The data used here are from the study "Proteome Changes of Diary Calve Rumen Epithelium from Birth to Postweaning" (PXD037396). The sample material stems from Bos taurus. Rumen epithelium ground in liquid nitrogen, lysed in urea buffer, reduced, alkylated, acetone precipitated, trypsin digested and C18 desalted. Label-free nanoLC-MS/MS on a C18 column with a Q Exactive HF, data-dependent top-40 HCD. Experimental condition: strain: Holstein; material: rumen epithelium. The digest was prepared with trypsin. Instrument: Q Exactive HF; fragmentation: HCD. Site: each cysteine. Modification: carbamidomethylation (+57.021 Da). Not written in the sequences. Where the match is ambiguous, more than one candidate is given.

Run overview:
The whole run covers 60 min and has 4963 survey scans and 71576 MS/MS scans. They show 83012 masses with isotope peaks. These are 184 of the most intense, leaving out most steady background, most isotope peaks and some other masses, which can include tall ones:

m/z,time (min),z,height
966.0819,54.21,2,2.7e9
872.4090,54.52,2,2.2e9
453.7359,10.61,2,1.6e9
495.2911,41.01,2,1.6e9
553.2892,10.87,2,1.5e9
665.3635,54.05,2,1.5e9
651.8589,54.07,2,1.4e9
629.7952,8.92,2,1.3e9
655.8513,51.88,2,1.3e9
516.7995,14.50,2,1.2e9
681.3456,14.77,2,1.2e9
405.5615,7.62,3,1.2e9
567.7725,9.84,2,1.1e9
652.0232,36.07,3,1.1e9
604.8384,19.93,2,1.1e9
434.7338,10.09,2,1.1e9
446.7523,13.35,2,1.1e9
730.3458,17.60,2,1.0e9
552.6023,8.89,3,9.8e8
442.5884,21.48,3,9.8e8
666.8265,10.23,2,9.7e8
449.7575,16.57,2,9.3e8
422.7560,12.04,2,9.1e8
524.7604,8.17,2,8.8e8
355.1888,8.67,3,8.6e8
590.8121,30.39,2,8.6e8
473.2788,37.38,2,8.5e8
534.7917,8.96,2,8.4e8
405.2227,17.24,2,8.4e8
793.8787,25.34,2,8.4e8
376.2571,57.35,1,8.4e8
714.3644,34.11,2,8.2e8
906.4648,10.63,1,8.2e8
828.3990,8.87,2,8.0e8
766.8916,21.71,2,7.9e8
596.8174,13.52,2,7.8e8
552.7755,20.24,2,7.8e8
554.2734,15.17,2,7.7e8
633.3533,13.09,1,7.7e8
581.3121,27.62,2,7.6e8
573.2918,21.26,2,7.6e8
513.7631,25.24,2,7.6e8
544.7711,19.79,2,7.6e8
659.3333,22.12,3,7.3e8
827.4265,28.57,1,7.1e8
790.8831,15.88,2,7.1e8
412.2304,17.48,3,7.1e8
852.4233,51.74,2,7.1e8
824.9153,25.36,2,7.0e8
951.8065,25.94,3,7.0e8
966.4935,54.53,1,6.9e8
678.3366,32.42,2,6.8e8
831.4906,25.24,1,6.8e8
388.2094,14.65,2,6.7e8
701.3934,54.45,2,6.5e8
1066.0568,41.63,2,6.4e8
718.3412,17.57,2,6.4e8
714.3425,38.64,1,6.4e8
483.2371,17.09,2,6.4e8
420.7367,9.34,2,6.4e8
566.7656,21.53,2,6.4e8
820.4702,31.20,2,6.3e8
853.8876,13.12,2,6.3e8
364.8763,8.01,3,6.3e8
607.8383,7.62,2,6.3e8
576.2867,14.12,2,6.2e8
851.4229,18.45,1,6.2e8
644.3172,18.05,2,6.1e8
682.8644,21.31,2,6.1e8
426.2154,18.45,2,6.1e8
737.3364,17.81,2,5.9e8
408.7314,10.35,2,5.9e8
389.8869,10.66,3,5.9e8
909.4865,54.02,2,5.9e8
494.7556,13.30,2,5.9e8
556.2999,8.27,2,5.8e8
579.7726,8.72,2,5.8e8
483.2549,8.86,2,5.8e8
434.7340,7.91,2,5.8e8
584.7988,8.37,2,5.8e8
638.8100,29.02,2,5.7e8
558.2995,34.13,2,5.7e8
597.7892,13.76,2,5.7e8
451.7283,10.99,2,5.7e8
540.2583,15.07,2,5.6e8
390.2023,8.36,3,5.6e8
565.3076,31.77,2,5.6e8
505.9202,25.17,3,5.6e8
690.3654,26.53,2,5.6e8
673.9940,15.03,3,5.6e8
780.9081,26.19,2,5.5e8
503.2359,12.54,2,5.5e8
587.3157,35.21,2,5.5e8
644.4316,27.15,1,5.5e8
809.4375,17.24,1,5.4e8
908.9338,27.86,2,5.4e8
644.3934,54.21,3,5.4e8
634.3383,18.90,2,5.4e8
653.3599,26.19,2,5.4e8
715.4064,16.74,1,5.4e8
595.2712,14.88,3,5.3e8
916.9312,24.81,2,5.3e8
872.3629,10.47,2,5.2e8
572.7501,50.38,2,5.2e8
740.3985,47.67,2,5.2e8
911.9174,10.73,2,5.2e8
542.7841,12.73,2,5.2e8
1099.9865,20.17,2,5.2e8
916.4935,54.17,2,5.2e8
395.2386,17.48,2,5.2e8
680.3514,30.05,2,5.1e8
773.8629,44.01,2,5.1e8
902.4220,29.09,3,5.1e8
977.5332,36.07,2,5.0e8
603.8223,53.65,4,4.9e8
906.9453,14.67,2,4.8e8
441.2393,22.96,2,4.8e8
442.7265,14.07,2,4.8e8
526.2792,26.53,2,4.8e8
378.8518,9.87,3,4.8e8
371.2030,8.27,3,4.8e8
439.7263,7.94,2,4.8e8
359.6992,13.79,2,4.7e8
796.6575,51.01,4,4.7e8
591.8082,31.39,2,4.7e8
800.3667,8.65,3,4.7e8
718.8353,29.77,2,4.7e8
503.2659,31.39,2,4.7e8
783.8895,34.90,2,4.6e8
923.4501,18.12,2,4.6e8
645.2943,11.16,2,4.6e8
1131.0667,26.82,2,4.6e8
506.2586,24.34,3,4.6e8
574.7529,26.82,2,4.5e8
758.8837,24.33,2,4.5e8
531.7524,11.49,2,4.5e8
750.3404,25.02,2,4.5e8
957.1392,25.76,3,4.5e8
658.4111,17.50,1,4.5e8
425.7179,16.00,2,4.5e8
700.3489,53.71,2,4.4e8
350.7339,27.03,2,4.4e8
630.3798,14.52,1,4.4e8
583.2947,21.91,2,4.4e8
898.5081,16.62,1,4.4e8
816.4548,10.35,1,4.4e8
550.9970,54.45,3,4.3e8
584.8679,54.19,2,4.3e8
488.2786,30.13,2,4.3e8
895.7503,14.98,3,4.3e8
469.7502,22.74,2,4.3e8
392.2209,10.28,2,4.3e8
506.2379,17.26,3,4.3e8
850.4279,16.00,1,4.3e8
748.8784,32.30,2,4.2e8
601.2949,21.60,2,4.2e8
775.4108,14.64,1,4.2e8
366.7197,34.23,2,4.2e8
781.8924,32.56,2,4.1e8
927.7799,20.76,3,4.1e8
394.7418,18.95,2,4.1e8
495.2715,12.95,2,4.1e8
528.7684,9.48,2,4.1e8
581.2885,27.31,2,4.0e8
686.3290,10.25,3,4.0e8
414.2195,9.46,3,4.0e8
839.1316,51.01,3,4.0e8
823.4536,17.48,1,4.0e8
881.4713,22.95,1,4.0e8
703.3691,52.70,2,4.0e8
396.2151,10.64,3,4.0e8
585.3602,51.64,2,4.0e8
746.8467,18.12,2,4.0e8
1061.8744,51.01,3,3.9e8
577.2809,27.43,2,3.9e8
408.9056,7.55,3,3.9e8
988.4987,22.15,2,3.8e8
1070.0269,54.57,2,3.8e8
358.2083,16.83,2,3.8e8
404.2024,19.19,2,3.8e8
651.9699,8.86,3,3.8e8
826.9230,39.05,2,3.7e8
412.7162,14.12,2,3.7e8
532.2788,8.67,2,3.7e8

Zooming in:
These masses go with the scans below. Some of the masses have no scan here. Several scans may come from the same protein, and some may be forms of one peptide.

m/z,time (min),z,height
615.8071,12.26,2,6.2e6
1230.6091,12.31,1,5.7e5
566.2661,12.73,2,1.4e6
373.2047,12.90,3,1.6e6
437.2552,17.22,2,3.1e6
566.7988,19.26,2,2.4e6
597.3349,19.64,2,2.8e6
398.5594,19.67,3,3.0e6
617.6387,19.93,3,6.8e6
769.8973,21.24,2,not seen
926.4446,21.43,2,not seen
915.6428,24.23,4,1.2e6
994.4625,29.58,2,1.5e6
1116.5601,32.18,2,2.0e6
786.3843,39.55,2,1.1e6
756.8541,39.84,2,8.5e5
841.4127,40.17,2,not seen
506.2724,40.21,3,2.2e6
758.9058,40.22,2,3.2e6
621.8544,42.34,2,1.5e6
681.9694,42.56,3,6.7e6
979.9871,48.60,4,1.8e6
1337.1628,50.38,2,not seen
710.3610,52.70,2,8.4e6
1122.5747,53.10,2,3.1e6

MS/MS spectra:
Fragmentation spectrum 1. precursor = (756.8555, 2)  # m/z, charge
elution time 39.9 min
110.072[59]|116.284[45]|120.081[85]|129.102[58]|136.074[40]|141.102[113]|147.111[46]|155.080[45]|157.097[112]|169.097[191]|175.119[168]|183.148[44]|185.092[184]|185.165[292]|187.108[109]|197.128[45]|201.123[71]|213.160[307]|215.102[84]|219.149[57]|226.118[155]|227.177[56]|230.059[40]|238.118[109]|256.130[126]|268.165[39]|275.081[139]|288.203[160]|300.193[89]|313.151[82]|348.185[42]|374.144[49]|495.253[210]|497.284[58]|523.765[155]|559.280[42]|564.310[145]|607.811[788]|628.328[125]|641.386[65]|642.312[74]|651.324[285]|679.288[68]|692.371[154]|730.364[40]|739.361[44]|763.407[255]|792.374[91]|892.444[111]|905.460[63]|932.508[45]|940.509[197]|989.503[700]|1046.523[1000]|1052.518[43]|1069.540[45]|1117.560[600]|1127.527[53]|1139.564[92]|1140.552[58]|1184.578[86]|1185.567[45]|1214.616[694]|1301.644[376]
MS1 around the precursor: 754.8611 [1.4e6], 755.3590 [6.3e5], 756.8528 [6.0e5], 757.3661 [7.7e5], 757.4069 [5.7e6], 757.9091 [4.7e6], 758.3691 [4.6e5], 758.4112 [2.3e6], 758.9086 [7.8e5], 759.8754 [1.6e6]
Interpreted peaks: {"y1 +K": 147.111, "y4 +GSG": 348.185, "y7 +SED": 679.288, "y8 +L": 792.374, "y9 +L": 905.460, "y10 +F": 1052.518, "y11 +S": 1139.564, "b2 +CN": 275.081, "b3 +V": 374.144, "y1-H2O": 129.102, "y2-NH3": 187.108, "immonium F": 120.081}
Call: CNVSFLLSEDGSGK
Confidence: 90%
Protein: hexokinase (HK1, A0A3Q1M0F0)
Probably co-isolated: VLSPAGPEAQFELR/2 at m/z 757.40, with y1 175.119, b2 213.160, y2 288.203, b3 300.193, y4 564.310, y5 692.371, y6 763.407, y8 989.503, y9 1046.523, y10 1117.560, y11 1214.616, y12 1301.644

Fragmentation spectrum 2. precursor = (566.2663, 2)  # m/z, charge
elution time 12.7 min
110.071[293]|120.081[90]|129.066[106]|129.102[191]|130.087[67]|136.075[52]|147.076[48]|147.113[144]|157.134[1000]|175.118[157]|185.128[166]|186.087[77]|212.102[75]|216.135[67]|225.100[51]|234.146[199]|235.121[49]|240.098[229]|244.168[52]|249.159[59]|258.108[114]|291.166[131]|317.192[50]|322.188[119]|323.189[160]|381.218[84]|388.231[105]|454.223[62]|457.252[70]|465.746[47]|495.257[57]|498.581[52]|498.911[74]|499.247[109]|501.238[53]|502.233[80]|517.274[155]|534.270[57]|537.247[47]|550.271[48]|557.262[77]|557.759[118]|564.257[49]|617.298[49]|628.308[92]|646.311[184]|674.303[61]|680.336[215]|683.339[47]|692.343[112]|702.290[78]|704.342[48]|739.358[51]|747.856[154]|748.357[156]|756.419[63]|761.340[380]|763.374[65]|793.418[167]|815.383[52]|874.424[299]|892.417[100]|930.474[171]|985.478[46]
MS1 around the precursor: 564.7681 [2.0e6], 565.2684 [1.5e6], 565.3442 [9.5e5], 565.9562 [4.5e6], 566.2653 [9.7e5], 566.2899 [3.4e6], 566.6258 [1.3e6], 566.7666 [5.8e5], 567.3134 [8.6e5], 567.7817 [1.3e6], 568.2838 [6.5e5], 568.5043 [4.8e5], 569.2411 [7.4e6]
Interpreted peaks: {"y1 +R": 175.118, "y3 +AA": 317.192, "y4 +A": 388.231, "y5 +E": 517.274, "y6 +E": 646.311, "y7 +D": 761.340, "y8 +L": 874.424, "b2 +EQ": 258.108, "y6-H2O": 628.308, "b2-H2O": 240.098, "precursor-H2O^2": 557.262}
Call: EQLDEEAAAR
Confidence: 99%
Protein: Myosin heavy chain 14 (MYH14, A0AAA9S4Q7)
Probably co-isolated: AIQGATSHHLGQNFSK/3 at m/z 565.95, with y1 147.113, b2 185.128, y2 234.146, y4 495.257, y6 680.336, y7 793.418, y8 930.474

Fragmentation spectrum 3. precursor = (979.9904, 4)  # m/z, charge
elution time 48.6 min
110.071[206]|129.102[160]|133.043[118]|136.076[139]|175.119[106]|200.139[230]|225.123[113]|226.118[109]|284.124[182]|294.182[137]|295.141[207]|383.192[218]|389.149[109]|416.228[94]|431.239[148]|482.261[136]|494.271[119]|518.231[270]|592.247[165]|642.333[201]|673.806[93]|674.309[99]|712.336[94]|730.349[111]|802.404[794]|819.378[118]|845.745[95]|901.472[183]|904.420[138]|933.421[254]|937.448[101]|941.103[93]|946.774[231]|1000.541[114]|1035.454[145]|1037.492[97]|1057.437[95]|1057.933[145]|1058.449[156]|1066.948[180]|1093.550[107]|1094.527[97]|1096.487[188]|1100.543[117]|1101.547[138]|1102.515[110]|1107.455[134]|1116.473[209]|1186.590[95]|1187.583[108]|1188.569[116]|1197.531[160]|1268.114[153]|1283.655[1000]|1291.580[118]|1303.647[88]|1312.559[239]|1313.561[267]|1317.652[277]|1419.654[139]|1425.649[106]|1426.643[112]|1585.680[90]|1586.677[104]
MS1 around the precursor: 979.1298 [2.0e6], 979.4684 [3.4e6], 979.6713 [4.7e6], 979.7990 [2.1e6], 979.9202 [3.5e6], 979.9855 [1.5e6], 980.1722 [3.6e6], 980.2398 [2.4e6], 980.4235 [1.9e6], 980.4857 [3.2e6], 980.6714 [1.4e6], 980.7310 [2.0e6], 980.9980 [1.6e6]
Interpreted peaks: {"y1 +R": 175.119, "y8": 802.404, "y9 +V": 901.472, "y10 +V": 1000.541, "y13 +PGE": 1283.655, "y13^2": 642.333, "b8": 712.336, "b11 +HGE": 1035.454, "b11^2": 518.231, "b14^2 +PDV": 673.806, "b15^2 +L": 730.349, "b21^2": 1093.550, "b24^2 +YEG": 1268.114, "b24^3": 845.745, "b25^2 +V": 1317.652, "b32^3": 1100.543, "int. PGA": 226.118, "int. GEP": 284.124, "int. EGVP": 383.192, "int. PGEVV": 482.261, "immonium H": 110.071, "immonium Y": 136.076, "b14^2+i": 674.309}
Call: RGGSPGAEHGEPDVLKDELQLYEGVPGEVVPSGESGLR
Confidence: 90%
Protein: Transmembrane protein 40 (TMEM40, G3X8F9)

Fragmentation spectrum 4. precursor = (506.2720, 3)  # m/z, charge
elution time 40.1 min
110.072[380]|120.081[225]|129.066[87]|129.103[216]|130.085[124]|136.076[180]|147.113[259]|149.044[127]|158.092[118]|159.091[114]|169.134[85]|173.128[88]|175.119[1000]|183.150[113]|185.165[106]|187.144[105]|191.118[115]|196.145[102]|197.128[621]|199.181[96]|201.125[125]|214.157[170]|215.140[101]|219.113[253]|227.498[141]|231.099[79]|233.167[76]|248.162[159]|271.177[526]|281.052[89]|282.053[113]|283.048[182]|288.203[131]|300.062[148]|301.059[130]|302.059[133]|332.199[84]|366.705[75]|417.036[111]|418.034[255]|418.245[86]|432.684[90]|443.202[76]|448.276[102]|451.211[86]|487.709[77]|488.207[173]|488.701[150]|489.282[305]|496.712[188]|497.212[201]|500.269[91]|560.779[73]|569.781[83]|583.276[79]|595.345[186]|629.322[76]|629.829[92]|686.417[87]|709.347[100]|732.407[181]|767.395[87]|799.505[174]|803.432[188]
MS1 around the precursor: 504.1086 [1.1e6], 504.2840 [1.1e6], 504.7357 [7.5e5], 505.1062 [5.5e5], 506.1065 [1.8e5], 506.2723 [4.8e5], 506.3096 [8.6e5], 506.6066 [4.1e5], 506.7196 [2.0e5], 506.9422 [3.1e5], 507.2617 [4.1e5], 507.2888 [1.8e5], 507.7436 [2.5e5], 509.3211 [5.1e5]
Interpreted peaks: {"y1 +K": 147.113, "y2 +T": 248.162, "y4 +SL": 448.276, "y5 +F": 595.345, "y6 +H": 732.407, "y6^2": 366.705, "y1-H2O": 129.103, "y1-NH3": 130.085, "y11-H2O^2": 629.322, "b5-H2O": 583.276, "b7-H2O": 767.395, "b10-H2O^2": 569.781, "a2": 214.157, "precursor-H2O^3": 500.269, "int. AHFS": 443.202, "immonium H": 110.072, "immonium F": 120.081, "y11-H2O^2+i": 629.829}
Call: QIEETLAHFSLTK
Confidence: 99%
Protein: hexokinase (HK1, A0A3Q1M0F0)

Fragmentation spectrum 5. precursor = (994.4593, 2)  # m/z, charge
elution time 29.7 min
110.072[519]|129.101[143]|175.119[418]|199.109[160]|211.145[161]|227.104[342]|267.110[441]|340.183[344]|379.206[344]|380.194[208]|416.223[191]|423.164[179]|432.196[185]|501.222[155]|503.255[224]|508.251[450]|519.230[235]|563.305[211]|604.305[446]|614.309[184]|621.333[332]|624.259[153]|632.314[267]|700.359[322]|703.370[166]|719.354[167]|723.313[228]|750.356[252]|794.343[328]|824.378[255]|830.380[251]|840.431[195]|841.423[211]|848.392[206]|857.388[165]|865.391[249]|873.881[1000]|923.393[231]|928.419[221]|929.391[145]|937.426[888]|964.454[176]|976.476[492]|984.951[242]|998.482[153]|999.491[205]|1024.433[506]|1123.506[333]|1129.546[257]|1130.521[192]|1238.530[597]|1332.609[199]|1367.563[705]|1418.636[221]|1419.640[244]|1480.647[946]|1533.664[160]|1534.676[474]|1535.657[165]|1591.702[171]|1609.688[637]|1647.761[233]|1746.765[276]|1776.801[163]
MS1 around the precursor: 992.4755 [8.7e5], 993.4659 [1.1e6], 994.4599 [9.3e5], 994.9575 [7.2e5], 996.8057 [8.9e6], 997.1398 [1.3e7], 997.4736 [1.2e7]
Interpreted peaks: {"y1 +R": 175.119, "y6": 723.313, "y7 +A": 794.343, "y8 +E": 923.393, "y9 +T": 1024.433, "y10 +V": 1123.506, "y11 +D": 1238.530, "y12 +E": 1367.563, "y13 +L": 1480.647, "y14 +E": 1609.688, "y15 +H": 1746.765, "y15^2": 873.881, "b3 +LQH": 379.206, "b4 +E": 508.251, "b5 +L": 621.333, "b7 +ED": 865.391, "b8 +V": 964.454, "y14-H2O": 1591.702, "y16-NH3^2": 929.391, "b5-NH3": 604.305, "b7-NH3": 848.392, "int. HE": 267.110, "int. HEL": 380.194, "immonium H": 110.072}
Call: LQHELEDVTEASESMNR
Confidence: 99%
Protein: Myosin heavy chain 14 (MYH14, A0AAA9S4Q7)
Probably co-isolated: IPEIDSSDMSAHVTSPSGR/2 at m/z 993.46, with b2 211.145, b3 340.183, y4 416.223, y5 503.255, y7 703.370, y8 840.431, b8 857.388, y14 1418.636, y15 1533.664

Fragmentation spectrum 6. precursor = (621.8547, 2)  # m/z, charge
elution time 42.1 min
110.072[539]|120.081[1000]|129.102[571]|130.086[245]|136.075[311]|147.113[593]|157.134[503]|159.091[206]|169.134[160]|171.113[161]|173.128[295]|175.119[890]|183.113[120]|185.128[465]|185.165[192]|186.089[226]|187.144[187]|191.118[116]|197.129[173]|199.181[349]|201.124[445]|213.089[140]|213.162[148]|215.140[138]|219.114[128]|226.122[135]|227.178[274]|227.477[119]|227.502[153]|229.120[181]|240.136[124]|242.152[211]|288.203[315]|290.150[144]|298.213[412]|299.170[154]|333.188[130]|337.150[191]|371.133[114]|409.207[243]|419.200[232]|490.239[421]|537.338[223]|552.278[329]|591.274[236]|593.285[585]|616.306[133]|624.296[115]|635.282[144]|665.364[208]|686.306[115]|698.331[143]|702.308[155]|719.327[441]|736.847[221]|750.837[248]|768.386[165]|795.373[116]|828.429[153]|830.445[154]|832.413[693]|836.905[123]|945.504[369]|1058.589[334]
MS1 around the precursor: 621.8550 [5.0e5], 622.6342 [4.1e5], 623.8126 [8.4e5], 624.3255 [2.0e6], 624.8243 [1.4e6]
Interpreted peaks: {"y1 +R": 175.119, "y2 +D": 290.150, "y5 +TAE": 591.274, "y6 +Q": 719.327, "y7 +L": 832.413, "y8 +L": 945.504, "y9 +L": 1058.589, "b2 +AI": 185.128, "b3 +L": 298.213, "y6-NH3": 702.308, "a2": 157.134}
Call: AILLLQTAEDR
Confidence: 99%
Protein: Superkiller complex protein 3 (SKIC3, A0A3Q1M8Y4)

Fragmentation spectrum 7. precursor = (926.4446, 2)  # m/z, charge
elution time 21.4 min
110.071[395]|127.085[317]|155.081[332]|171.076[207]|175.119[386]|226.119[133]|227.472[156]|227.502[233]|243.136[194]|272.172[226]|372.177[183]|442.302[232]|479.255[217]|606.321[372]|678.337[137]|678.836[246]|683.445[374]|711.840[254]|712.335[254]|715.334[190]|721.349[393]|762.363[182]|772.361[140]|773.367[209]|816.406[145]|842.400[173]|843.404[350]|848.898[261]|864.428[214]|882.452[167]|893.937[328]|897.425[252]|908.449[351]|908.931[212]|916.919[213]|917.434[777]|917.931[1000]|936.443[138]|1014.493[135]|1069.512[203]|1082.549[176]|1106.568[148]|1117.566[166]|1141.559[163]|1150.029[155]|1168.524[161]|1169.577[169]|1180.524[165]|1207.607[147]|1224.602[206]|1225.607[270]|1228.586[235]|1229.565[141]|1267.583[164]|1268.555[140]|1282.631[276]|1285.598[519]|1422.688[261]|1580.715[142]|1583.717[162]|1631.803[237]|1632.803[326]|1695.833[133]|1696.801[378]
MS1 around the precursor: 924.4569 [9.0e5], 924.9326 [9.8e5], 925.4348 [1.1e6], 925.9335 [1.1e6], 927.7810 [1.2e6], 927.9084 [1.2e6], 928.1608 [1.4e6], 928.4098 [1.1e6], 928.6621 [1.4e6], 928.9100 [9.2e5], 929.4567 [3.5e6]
Interpreted peaks: {"y1 +R": 175.119, "y6": 606.321, "y7 +N[Deamidated]": 721.349, "y11": 1141.559, "y12 +S": 1228.586, "y13 +G": 1285.598, "y14 +H": 1422.688, "y14^2": 711.840, "y15^2 +T": 762.363, "y8-H2O": 816.406, "y13-H2O": 1267.583, "y13-NH3": 1268.555, "b12-NH3": 1229.565, "precursor-H2O^2": 917.434, "precursor-NH3^2": 917.931, "immonium H": 110.071, "y14^2+i": 712.335}
Call: QSLTHGSSGYIN[Deamidated]SSGSLR
Confidence: 90%
Protein: Collagen alpha-1(XVII) chain (COL17A1, A6QPB3)

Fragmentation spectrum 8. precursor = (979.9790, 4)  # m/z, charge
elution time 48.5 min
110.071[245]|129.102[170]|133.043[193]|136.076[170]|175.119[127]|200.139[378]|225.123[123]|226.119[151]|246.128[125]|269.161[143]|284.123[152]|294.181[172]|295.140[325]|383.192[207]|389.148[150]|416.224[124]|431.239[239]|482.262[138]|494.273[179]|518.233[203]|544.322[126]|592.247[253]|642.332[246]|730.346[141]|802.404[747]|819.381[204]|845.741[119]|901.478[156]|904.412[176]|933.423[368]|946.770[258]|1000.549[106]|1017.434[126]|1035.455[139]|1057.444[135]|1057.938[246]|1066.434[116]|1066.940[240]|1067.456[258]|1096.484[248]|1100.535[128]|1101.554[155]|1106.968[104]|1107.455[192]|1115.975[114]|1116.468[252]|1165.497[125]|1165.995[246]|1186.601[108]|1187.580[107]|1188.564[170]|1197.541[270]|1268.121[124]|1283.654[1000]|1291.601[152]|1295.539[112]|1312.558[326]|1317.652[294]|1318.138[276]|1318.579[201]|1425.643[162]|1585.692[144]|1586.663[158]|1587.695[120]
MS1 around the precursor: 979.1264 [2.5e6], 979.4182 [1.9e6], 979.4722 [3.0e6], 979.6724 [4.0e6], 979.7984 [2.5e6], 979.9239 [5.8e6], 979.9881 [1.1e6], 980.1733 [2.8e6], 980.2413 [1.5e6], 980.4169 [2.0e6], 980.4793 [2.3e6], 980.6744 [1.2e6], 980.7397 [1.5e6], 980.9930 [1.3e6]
The same precursor as scan 3 and at about the same time. The peaks in common include scan 3's b25^2, b32^3, y1, y8, y9, y10, y13 and y13^2.
Interpreted peaks: {"y1 +R": 175.119, "y8": 802.404, "y9 +V": 901.478, "y10 +V": 1000.549, "y12 +GE": 1186.601, "y13 +P": 1283.654, "y13^2": 642.332, "b11": 1035.455, "b11^2": 518.233, "b15^2": 730.346, "b24^2": 1268.121, "b24^3": 845.741, "b25^2 +V": 1317.652, "b32^3": 1100.535, "b11-H2O": 1017.434, "int. PGA": 226.119, "int. GEP": 284.123, "int. EGVP": 383.192, "int. PGEVV": 482.262, "immonium H": 110.071, "immonium Y": 136.076}
Call: RGGSPGAEHGEPDVLKDELQLYEGVPGEVVPSGESGLR
Confidence: 90%
Protein: Transmembrane protein 40 (TMEM40, G3X8F9)

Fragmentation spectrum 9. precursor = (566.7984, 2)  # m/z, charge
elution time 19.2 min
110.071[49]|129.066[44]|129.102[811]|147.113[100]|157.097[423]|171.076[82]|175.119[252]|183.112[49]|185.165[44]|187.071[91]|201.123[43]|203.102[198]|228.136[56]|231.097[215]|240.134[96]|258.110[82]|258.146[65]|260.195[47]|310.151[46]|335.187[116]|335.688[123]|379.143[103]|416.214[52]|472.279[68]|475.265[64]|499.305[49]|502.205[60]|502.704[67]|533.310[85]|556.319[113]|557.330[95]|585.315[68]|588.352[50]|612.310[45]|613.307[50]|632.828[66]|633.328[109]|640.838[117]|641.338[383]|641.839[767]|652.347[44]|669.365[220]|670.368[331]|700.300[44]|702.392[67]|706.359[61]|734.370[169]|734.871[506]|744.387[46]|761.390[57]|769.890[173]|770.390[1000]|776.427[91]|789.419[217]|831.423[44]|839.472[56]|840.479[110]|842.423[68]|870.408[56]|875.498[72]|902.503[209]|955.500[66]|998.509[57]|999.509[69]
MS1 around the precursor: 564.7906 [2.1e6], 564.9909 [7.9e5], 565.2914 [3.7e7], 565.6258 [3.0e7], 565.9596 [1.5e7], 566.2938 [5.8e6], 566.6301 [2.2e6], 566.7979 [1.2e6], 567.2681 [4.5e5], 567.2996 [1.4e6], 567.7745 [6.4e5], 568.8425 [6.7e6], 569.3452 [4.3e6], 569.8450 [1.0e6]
Interpreted peaks: {"y1 +R": 175.119, "y4 +QTA": 475.265, "y5 +L": 588.352, "y6 +N": 702.392, "y7 +S": 789.419, "y8 +L": 902.503, "b2 +TE": 231.097, "a2": 203.102}
Call: TELSNLQTAR
Confidence: 90%
Protein: Myosin heavy chain 14 (MYH14, A0AAA9S4Q7)

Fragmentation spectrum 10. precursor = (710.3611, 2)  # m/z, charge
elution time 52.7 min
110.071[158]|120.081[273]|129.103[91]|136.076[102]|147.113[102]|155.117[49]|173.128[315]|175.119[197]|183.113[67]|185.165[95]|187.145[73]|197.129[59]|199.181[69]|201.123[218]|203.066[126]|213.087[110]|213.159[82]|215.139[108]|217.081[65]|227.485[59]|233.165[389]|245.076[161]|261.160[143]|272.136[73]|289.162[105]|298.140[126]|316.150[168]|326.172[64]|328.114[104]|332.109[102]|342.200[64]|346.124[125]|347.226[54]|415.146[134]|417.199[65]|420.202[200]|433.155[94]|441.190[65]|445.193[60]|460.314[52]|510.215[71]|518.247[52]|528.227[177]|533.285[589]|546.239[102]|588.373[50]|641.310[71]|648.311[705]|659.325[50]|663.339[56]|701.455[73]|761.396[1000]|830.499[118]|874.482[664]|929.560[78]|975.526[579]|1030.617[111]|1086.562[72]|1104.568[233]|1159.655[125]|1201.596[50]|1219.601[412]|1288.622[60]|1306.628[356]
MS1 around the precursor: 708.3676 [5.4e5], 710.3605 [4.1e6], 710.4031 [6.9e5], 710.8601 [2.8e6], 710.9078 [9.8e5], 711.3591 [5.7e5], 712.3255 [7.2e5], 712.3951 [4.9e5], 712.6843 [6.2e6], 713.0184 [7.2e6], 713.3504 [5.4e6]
Interpreted peaks: {"y1 +R": 175.119, "y2 +N": 289.162, "y3 +M": 420.202, "y4 +I": 533.285, "y5 +D": 648.311, "y6 +L": 761.396, "y7 +L": 874.482, "y8 +T": 975.526, "y9 +E": 1104.568, "y10 +D": 1219.601, "y11 +S": 1306.628, "b2 +LS": 201.123, "b3 +D": 316.150, "b4 +E": 445.193, "b5 +T": 546.239, "b6 +L": 659.325, "y2-NH3": 272.136, "y9-H2O": 1086.562, "y10-H2O": 1201.596, "y11-H2O": 1288.622, "b2-H2O": 183.113, "b3-H2O": 298.140, "b5-H2O": 528.227, "b6-H2O": 641.310, "a2": 173.128, "a4": 417.199, "a5": 518.247, "int. TL-CO": 187.145, "int. TL-H2O": 197.129, "int. SD": 203.066, "int. TL": 215.139, "int. DE-CO": 217.081, "int. DE": 245.076, "int. DET-H2O": 328.114, "int. SDE": 332.109, "int. LLD": 342.200, "int. DET": 346.124, "int. SDET": 433.155}
Call: LSDETLLDIMNR
Confidence: 99%
Protein: hexokinase (HK1, A0A3Q1M0F0)

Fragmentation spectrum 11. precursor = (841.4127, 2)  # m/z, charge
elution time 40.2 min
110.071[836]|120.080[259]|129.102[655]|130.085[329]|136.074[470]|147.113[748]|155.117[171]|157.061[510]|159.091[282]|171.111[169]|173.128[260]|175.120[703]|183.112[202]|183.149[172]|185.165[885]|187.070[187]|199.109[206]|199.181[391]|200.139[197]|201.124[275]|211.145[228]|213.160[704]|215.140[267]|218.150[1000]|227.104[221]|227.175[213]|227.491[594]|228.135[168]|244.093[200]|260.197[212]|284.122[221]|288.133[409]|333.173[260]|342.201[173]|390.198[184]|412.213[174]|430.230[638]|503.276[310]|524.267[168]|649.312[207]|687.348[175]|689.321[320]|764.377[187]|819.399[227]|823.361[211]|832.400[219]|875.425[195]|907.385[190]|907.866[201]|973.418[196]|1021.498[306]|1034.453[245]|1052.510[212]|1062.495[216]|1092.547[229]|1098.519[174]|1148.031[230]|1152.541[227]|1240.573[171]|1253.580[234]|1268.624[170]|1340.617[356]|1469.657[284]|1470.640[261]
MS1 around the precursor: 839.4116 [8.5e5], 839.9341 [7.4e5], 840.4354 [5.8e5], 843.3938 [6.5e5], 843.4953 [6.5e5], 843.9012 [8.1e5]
Interpreted peaks: {"y1 +K": 147.113, "y3 +QD": 390.198, "y4 +L": 503.276, "y8": 1021.498, "y9 +M": 1152.541, "y10 +T": 1253.580, "y11 +S": 1340.617, "y12 +E": 1469.657, "b2 +LV": 213.160, "b3 +E": 342.201, "y1-H2O": 129.102, "y1-NH3": 130.085, "y7-NH3": 875.425, "a2": 185.165, "precursor-H2O^2": 832.400, "immonium F": 120.080}
Call: LVESTMEQNFLQDK
Confidence: 99%
Protein: Gasdermin A (GSDMA, A0AAA9TLN6)

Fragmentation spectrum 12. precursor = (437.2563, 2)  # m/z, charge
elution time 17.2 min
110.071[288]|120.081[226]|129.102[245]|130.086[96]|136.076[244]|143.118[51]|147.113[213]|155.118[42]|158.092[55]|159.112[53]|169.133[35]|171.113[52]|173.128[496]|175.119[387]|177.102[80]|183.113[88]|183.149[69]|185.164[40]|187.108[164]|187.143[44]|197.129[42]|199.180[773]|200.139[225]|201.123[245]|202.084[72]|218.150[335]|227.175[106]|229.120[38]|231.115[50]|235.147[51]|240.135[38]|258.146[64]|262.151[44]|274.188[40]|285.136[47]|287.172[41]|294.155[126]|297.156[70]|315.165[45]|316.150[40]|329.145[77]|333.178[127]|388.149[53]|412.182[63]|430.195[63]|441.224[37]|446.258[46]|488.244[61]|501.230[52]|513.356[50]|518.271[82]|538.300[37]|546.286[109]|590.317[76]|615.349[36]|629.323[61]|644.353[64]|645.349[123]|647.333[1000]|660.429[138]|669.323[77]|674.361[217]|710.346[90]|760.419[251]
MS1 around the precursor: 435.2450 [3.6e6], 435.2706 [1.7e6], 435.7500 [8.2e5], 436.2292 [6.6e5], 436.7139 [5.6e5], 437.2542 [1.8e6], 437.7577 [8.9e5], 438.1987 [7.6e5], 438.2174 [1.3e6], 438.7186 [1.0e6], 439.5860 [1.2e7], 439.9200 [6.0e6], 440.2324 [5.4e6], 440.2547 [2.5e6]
Interpreted peaks: {"y1 +K": 147.113, "y2 +A": 218.150, "y3 +D": 333.178, "y4 +L": 446.258, "y6 +GS": 590.317, "y7 +G": 647.333, "y8 +I": 760.419, "b2 +II": 227.175, "y1-H2O": 129.102, "y1-NH3": 130.086, "y2-H2O": 200.139, "y2-NH3": 201.123, "y3-H2O": 315.165, "y3-NH3": 316.150, "y5-H2O^2": 258.146, "y7-H2O": 629.323, "a2": 199.180, "int. IG-CO": 143.118, "int. IG": 171.113, "int. GGS": 202.084, "int. LD": 229.120}
Call: IIGGSLDAK
Confidence: 99%
Protein: Haptoglobin (HP, Q2TBU0)

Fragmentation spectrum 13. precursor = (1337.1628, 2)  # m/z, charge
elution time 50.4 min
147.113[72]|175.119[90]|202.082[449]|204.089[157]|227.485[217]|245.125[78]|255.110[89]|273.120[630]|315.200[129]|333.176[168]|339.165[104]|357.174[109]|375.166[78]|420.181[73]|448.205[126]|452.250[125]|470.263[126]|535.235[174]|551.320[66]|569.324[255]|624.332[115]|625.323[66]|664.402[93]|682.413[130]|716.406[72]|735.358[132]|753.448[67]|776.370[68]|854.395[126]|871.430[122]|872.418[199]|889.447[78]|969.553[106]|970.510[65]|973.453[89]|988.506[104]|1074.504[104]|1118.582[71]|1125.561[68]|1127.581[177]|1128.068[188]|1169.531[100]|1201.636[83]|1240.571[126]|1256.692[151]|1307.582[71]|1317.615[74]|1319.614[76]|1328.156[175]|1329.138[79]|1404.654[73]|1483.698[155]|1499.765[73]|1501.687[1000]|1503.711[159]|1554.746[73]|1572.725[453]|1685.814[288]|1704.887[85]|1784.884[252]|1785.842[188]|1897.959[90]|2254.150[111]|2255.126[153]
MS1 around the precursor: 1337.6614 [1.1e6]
Interpreted peaks: {"y1 +K": 147.113, "y3 +GE": 333.176, "y4 +N[Deamidated]": 448.205, "y5 +S": 535.235, "y7 +SI": 735.358, "y8 +H": 872.418, "y9 +T": 973.453, "y10 +T": 1074.504, "y12 +GW": 1317.615, "y13 +S": 1404.654, "y14 +P": 1501.687, "y15 +A": 1572.725, "y16 +L": 1685.814, "y17 +V": 1784.884, "y18 +I": 1897.959, "y22": 2254.150, "y22^2": 1127.581, "b2 +NS": 202.082, "b3 +A": 273.120, "b4 +F": 420.181, "b8": 776.370, "b9 +I": 889.447, "b10 +V": 988.506, "y8-H2O": 854.395, "y14-H2O": 1483.698, "y15-H2O": 1554.746, "y22-H2O^2": 1118.582, "b3-H2O": 255.110, "b9-H2O": 871.430, "b10-H2O": 970.510, "a3": 245.125, "precursor-H2O^2": 1328.156, "int. PTGTI": 470.263}
Call: NSAFPTGTIVLAPSGWTTHSISN[Deamidated]GEK
Confidence: 99%
Protein: Prostaglandin reductase 1 (PTGR1, Q3SZJ4)

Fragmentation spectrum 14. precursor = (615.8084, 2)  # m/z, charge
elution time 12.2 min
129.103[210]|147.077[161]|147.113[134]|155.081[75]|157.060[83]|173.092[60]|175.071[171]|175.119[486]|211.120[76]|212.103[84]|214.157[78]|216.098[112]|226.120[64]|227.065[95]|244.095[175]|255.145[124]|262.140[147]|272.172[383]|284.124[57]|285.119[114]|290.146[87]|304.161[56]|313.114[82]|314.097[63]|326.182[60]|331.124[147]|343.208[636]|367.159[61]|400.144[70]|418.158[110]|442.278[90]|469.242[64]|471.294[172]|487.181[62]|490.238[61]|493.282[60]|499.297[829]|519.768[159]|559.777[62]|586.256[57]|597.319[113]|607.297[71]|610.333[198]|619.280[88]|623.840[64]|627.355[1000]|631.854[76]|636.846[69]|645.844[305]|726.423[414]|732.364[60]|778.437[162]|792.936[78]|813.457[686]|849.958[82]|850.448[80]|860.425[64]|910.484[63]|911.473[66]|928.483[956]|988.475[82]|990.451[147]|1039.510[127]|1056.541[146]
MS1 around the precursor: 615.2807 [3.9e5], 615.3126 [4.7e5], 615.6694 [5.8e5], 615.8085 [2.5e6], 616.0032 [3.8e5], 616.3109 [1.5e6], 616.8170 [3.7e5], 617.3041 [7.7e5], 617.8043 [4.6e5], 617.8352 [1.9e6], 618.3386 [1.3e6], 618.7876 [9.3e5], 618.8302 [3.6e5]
Interpreted peaks: {"y1 +R": 175.119, "y2 +P": 272.172, "y3 +A": 343.208, "y4 +V": 442.278, "y5 +G": 499.297, "y6 +Q": 627.355, "y7 +V": 726.423, "y8 +S": 813.457, "y9 +D": 928.483, "y10 +Q": 1056.541, "b2 +SS": 175.071, "b4 +QD": 418.158, "y2-NH3": 255.145, "y3-NH3": 326.182, "y6-NH3": 610.333, "y10-NH3": 1039.510, "y10-H2O^2": 519.768, "b2-H2O": 157.060, "b3-H2O": 285.119, "b4-H2O": 400.144, "b5-H2O": 487.181, "a2": 147.077, "precursor-NH3^2": 607.297, "int. SQ": 216.098, "int. SQD-H2O": 313.114, "int. SQD": 331.124}
Call: SSQDSVQGVAPR
Confidence: 99%
Protein: Collagen alpha-1(XVII) chain (COL17A1, A6QPB3)

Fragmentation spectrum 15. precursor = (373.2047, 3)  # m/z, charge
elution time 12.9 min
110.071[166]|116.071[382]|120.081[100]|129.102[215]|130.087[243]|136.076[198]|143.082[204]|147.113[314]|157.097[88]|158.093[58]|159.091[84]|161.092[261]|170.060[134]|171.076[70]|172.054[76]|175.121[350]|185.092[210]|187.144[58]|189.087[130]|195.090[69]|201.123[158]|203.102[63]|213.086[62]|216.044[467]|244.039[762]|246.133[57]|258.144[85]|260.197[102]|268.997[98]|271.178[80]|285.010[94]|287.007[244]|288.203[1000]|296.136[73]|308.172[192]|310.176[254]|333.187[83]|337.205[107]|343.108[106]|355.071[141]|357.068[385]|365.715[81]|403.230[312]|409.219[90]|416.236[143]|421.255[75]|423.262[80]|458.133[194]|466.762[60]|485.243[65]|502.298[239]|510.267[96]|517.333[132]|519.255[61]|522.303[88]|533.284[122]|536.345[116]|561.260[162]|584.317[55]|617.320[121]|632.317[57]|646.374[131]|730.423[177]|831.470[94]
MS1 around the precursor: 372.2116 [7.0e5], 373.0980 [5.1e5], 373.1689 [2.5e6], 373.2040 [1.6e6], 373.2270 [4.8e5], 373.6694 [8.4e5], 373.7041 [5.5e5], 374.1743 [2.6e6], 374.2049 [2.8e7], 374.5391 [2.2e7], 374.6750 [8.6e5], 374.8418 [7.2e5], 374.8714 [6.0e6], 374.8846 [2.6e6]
Interpreted peaks: {"y1 +K": 147.113, "y2 +Y": 310.176, "y3 +I": 423.262, "y4 +L": 536.345, "y5^2 +H": 337.205, "y6 +G": 730.423, "y6^2": 365.715, "y7 +T": 831.470, "y7^2": 416.236, "b2 +ST": 189.087, "y1-H2O": 129.102, "y1-NH3": 130.087, "b2-H2O": 171.076, "a2": 161.092, "a3": 258.144, "int. TGH": 296.136, "int. GHL": 308.172, "int. TGHL": 409.219, "int. GHLI": 421.255, "immonium H": 110.071, "immonium Y": 136.076}
Call: STPTGHLIYK with an M+1 precursor
Confidence: 99%
Protein: a variant or close relative of Elongation factor 1-alpha 1 (EEF1A1, P68103)

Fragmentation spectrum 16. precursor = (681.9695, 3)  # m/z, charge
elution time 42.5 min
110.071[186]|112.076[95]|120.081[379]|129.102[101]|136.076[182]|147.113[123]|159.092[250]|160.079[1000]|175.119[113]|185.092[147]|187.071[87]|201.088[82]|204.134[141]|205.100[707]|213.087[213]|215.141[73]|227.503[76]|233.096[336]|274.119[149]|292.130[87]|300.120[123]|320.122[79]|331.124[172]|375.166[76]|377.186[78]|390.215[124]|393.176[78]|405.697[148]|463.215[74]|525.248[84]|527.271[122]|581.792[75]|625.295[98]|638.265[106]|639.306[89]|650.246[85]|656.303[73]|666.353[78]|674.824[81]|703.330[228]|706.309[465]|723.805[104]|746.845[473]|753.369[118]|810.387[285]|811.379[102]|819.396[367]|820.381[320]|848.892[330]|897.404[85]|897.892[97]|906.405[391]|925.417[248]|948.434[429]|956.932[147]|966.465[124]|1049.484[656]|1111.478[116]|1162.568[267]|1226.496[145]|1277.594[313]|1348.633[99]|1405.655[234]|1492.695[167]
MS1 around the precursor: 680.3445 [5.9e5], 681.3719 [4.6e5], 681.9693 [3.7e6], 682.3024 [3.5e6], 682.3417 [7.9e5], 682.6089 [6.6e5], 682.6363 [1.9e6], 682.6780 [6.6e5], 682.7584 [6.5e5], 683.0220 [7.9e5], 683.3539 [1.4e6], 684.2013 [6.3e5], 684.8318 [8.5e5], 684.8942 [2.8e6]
Interpreted peaks: no ion series assigned
Call: none found

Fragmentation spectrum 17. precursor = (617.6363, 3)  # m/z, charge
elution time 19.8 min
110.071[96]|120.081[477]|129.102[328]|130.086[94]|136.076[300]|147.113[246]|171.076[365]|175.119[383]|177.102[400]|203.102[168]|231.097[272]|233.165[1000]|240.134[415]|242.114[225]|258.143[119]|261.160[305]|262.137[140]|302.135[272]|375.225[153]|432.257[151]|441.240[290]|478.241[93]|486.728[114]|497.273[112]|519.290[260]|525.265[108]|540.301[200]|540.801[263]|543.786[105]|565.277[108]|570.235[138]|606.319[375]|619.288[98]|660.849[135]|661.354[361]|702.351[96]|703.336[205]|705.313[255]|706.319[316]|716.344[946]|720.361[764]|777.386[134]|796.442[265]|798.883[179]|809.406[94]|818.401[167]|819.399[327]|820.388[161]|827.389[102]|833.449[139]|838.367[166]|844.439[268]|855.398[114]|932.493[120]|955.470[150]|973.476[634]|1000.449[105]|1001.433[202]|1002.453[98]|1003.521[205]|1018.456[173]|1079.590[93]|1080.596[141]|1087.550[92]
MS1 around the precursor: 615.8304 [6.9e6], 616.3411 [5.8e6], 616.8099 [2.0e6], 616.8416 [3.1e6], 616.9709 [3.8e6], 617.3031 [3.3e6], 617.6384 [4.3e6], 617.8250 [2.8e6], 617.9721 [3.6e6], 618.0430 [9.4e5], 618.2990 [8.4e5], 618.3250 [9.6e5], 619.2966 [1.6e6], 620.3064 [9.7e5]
Against scan 7, this peptide measures about 0.99 Da lighter. Shared peaks include that scan's y1 and y6. Shifted by that mass: scan 7's y7 to 720.361.
Interpreted peaks: {"y1 +R": 175.119, "y4 +GSL": 432.257, "y5 +S": 519.290, "y6 +S": 606.319, "y7 +N": 720.361, "y8 +I": 833.449, "y16^2": 818.401, "b9": 855.398, "b10 +Y": 1018.456, "y7-H2O": 702.351, "y7-NH3": 703.336, "y16-H2O^2": 809.406, "b9-NH3": 838.367, "b10-H2O": 1000.449, "b10-NH3": 1001.433, "int. GSL-H2O": 240.134, "int. GSL": 258.143, "immonium H": 110.071, "immonium Y": 136.076}
Call: QSLTHGSSGYINSSGSLR
Confidence: 90%
Protein: Collagen alpha-1(XVII) chain (COL17A1, A6QPB3)

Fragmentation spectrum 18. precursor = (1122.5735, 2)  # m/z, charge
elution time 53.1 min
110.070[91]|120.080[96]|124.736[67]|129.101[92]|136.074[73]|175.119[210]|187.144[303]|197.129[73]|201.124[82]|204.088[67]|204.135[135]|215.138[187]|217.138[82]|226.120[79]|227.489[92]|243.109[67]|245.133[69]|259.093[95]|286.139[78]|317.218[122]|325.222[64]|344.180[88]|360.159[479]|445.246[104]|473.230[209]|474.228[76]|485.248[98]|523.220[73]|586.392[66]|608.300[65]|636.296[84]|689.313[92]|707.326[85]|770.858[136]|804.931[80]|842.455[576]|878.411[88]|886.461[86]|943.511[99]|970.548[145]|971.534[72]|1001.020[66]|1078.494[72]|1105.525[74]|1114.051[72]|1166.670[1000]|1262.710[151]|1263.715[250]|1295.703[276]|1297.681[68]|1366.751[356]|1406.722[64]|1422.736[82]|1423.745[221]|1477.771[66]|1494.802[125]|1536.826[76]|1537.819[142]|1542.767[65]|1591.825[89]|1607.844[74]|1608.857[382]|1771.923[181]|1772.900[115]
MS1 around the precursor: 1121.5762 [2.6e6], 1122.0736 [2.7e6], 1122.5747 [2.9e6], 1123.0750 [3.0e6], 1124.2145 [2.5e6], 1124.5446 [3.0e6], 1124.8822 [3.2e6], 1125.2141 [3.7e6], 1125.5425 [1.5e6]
Interpreted peaks: {"y1 +R": 175.119, "y3 +FY": 485.248, "y6 +PFL": 842.455, "y7 +K": 970.548, "y9 +PV": 1166.670, "y10 +E": 1295.703, "y11 +A": 1366.751, "y12 +Q": 1494.802, "y13 +N": 1608.857, "y13^2": 804.931, "y14 +Y": 1771.923, "y14^2": 886.461, "b2 +IM": 245.133, "b3 +D": 360.159, "b5 +LY": 636.296, "b7 +NQ": 878.411, "b9 +AE": 1078.494, "y12-NH3": 1477.771, "y13-NH3": 1591.825, "a2": 217.138, "precursor-NH3^2": 1114.051, "int. PV": 197.129, "int. NQ": 243.109, "int. PVK": 325.222, "int. MDLY": 523.220, "immonium F": 120.080, "immonium Y": 136.074}
Call: IMDLYNQAEPVKPFLFYR
Confidence: 99%
Protein: Interleukin-1 (IL36G, F1MYY4)

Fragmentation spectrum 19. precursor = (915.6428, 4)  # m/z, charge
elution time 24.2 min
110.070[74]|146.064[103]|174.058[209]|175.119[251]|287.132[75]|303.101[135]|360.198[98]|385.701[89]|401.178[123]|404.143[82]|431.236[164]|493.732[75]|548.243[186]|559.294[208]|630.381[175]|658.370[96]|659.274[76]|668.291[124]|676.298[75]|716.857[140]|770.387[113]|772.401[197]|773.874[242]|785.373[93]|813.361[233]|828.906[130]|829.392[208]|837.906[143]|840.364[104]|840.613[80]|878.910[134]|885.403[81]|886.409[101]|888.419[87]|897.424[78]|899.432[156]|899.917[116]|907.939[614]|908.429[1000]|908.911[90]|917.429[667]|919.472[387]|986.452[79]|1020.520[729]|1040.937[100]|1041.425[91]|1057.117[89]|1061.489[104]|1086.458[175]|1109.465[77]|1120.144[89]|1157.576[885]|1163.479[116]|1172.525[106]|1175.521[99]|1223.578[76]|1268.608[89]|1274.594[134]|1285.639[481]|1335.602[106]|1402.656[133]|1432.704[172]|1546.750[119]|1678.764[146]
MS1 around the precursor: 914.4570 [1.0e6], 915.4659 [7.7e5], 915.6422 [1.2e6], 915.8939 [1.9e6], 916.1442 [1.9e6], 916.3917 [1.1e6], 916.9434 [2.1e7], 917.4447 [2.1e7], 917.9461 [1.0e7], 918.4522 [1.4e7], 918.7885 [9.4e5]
Interpreted peaks: {"y1 +R": 175.119, "y6": 770.387, "y6^2": 385.701, "y7 +D": 885.403, "y8 +T": 986.452, "y8^2": 493.732, "y10 +GE": 1172.525, "y11 +Y": 1335.602, "y11^2": 668.291, "y18^2": 1040.937, "y19^2 +H": 1109.465, "y28^3": 1057.117, "b1 +[Acetyl]-M": 174.058, "b2 +E": 303.101, "b3 +T": 404.143, "y3-NH3": 401.178, "a1": 146.064, "immonium H": 110.070}
Call: [Acetyl]-METSGSLQDHSQVHGESEDLDYGETDSHKQDR
Confidence: 90%
Protein: Transmembrane protein 40 (TMEM40, G3X8F9)

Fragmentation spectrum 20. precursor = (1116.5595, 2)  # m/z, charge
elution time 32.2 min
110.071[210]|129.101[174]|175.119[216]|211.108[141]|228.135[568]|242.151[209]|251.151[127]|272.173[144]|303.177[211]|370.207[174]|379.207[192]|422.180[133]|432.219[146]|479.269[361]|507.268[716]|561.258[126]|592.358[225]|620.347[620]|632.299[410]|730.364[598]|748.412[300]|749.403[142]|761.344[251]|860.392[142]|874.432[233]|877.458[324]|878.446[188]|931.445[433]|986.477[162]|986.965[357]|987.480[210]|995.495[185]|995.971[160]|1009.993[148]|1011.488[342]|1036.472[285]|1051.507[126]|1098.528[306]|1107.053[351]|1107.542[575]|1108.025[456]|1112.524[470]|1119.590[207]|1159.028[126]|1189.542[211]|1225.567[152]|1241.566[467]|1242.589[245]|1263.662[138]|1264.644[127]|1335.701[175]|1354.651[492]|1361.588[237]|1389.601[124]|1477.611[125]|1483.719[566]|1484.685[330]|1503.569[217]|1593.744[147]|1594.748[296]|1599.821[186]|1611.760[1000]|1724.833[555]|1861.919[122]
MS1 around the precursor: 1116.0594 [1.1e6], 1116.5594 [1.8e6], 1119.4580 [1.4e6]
Interpreted peaks: {"y1 +R": 175.119, "y3 +GA": 303.177, "y4 +E": 432.219, "y5 +E": 561.258, "y6 +A": 632.299, "y7 +E": 761.344, "y8 +L": 874.432, "y9 +H": 1011.488, "y10 +T": 1112.524, "y11 +E": 1241.566, "y12 +L": 1354.651, "y13 +E": 1483.719, "y14 +Q": 1611.760, "y15 +I": 1724.833, "y16 +H": 1861.919, "y16^2": 931.445, "y17^2 +Q": 995.495, "b2 +LQ": 242.151, "b3 +Q": 370.207, "b4 +H": 507.268, "b5 +I": 620.347, "b6 +Q": 748.412, "b7 +E": 877.458, "b9 +LE": 1119.590, "b13": 1599.821, "y14-H2O": 1593.744, "y14-NH3": 1594.748, "y17-H2O^2": 986.477, "y17-NH3^2": 986.965, "a4": 479.269, "a5": 592.358, "precursor-H2O^2": 1107.053, "precursor-NH3^2": 1107.542, "int. HI": 251.151, "int. QHI": 379.207, "immonium H": 110.071}
Call: LQQHIQELETHLEAEEGAR with an M+1 precursor
Confidence: 99%
Protein: Myosin heavy chain 14 (MYH14, A0AAA9S4Q7)

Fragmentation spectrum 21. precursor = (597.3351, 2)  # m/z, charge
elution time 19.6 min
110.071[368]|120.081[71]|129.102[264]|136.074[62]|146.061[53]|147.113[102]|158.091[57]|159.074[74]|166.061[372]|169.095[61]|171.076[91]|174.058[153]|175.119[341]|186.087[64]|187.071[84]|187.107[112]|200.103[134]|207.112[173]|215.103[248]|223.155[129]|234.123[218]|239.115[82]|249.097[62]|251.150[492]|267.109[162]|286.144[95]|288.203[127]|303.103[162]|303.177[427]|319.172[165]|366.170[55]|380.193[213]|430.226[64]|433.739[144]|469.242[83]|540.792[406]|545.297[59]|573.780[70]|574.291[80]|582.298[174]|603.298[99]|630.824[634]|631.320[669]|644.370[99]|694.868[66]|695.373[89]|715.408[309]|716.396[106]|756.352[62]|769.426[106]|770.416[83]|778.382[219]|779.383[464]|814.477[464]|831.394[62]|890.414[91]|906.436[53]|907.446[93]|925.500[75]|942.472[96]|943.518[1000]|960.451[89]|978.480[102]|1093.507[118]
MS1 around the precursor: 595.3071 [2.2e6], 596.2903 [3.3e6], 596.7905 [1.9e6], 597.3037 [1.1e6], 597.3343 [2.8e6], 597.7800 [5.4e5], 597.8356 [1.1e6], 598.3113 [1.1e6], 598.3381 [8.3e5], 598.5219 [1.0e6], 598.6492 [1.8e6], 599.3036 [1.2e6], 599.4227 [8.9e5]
Interpreted peaks: {"y1 +R": 175.119, "y2 +L": 288.203, "y5 +VQE": 644.370, "y6 +A": 715.408, "y7 +V": 814.477, "y8 +E": 943.518, "y9^2 +H": 540.792, "b2 +IH": 251.150, "b3 +E": 380.193, "y1-NH3": 158.091, "y8-H2O": 925.500, "a2": 223.155, "immonium H": 110.071}
Call: IHEVAVQELR
Confidence: 99%
Protein: Myosin heavy chain 14 (MYH14, A0AAA9S4Q7)

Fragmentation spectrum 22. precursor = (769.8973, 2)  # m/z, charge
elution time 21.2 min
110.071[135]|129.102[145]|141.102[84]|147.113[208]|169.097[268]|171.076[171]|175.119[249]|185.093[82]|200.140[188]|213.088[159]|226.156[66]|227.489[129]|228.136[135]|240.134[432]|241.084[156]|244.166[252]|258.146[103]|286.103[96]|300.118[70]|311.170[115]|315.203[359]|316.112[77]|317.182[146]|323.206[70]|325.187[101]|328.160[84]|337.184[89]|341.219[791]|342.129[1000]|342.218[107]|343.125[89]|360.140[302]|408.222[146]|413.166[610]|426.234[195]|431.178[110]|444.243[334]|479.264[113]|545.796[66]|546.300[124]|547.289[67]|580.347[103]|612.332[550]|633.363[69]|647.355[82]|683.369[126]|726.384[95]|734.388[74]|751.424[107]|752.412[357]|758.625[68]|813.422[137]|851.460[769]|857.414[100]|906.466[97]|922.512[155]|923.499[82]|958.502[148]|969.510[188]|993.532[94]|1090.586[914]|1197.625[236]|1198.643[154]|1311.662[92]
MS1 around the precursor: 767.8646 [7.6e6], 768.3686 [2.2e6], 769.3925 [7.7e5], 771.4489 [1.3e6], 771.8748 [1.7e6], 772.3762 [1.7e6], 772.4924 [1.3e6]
Interpreted peaks: {"y1 +K": 147.113, "y10": 969.510, "y13 +DNL": 1311.662, "b2 +NI": 228.136, "b7": 726.384, "b8 +S": 813.422, "y1-H2O": 129.102, "y2-NH3": 258.146, "a2": 200.140, "immonium H": 110.071}
Call: NIDNLGVSGGSLHQK
Confidence: 90%
Protein: Superkiller complex protein 3 (SKIC3, A0A3Q1M8Y4)

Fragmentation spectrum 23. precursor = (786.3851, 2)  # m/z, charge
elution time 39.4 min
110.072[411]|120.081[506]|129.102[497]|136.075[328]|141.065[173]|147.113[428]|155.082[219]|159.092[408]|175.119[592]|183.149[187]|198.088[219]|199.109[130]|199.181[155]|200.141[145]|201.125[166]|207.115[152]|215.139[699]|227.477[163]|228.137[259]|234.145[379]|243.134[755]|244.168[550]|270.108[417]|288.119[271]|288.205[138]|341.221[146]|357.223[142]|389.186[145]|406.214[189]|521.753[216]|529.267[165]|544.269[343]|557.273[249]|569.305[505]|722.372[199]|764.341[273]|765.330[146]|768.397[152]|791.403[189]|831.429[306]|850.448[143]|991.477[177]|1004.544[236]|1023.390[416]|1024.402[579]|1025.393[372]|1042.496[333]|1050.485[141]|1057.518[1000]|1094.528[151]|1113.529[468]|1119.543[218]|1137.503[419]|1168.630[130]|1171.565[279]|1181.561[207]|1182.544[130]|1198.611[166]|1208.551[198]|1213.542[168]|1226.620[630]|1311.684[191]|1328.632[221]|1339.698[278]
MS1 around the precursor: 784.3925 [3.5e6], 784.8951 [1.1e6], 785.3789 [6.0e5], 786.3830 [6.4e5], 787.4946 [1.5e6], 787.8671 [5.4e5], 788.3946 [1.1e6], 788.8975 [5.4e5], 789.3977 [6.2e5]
Interpreted peaks: {"y1 +K": 147.113, "y7": 831.429, "y9 +PE": 1057.518, "y9^2": 529.267, "y10 +N": 1171.565, "b3 +ASE": 288.119, "y1-H2O": 129.102, "b2-H2O": 141.065, "b3-H2O": 270.108, "immonium F": 120.081, "immonium Y": 136.075}
Call: ASELNPESTYSVFK
Confidence: 80%
Protein: Superkiller complex protein 3 (SKIC3, A0A3Q1M8Y4), if the peptide is right

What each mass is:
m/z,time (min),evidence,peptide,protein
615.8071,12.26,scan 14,SSQDSVQGVAPR,COL17A1
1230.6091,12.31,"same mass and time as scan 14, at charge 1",SSQDSVQGVAPR,COL17A1
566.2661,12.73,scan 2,EQLDEEAAAR,MYH14
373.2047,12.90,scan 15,STPTGHLIYK with an M+1 precursor,a variant or close relative of EEF1A1
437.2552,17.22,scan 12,IIGGSLDAK,HP
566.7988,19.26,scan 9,TELSNLQTAR,MYH14
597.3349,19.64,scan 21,IHEVAVQELR,MYH14
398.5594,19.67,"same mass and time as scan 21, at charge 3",IHEVAVQELR,MYH14
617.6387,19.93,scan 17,QSLTHGSSGYINSSGSLR,COL17A1
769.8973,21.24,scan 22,NIDNLGVSGGSLHQK,SKIC3
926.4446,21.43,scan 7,QSLTHGSSGYIN[Deamidated]SSGSLR,COL17A1
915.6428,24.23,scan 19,[Acetyl]-METSGSLQDHSQVHGESEDLDYGETDSHKQDR,TMEM40
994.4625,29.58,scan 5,LQHELEDVTEASESMNR,MYH14
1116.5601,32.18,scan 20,LQQHIQELETHLEAEEGAR with an M+1 precursor,MYH14
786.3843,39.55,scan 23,ASELNPESTYSVFK (uncertain),"SKIC3, if the peptide is right"
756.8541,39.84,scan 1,CNVSFLLSEDGSGK,HK1
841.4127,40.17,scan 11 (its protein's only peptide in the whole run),LVESTMEQNFLQDK,GSDMA (rests on one peptide)
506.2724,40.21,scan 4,QIEETLAHFSLTK,HK1
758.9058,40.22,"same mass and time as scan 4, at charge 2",QIEETLAHFSLTK,HK1
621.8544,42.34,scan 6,AILLLQTAEDR,SKIC3
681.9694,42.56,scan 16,unassigned,-
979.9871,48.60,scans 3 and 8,RGGSPGAEHGEPDVLKDELQLYEGVPGEVVPSGESGLR,TMEM40
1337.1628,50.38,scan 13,NSAFPTGTIVLAPSGWTTHSISN[Deamidated]GEK,PTGR1
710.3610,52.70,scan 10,LSDETLLDIMNR,HK1
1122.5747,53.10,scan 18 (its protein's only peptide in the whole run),IMDLYNQAEPVKPFLFYR,IL36G (rests on one peptide)

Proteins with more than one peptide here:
- Scans 1, 4 and 10: 3 peptides of hexokinase (HK1, A0A3Q1M0F0). These scans cover residues 109-120, 547-559 and 964-977 of its 995 residues.
- Scans 2, 5, 9, 20 and 21: 5 peptides of Myosin heavy chain 14 (MYH14, A0AAA9S4Q7). These scans cover residues 1060-1078, 1301-1310, 1350-1359, 1462-1471 and 2015-2031 of its 2093 residues.
- Scans 3, 8 and 19: 2 peptides of Transmembrane protein 40 (TMEM40, G3X8F9). These scans cover residues 1-32 and 93-130 of its 234 residues.
- Scans 6 and 22: 2 peptides of Superkiller complex protein 3 (SKIC3, A0A3Q1M8Y4). These scans cover residues 544-558 and 1215-1225 of its 1772 residues. Scan 23 may belong here too.
- Scans 7, 14 and 17: 2 peptides of Collagen alpha-1(XVII) chain (COL17A1, A6QPB3). These scans cover residues 55-72 and 525-536 of its 1473 residues.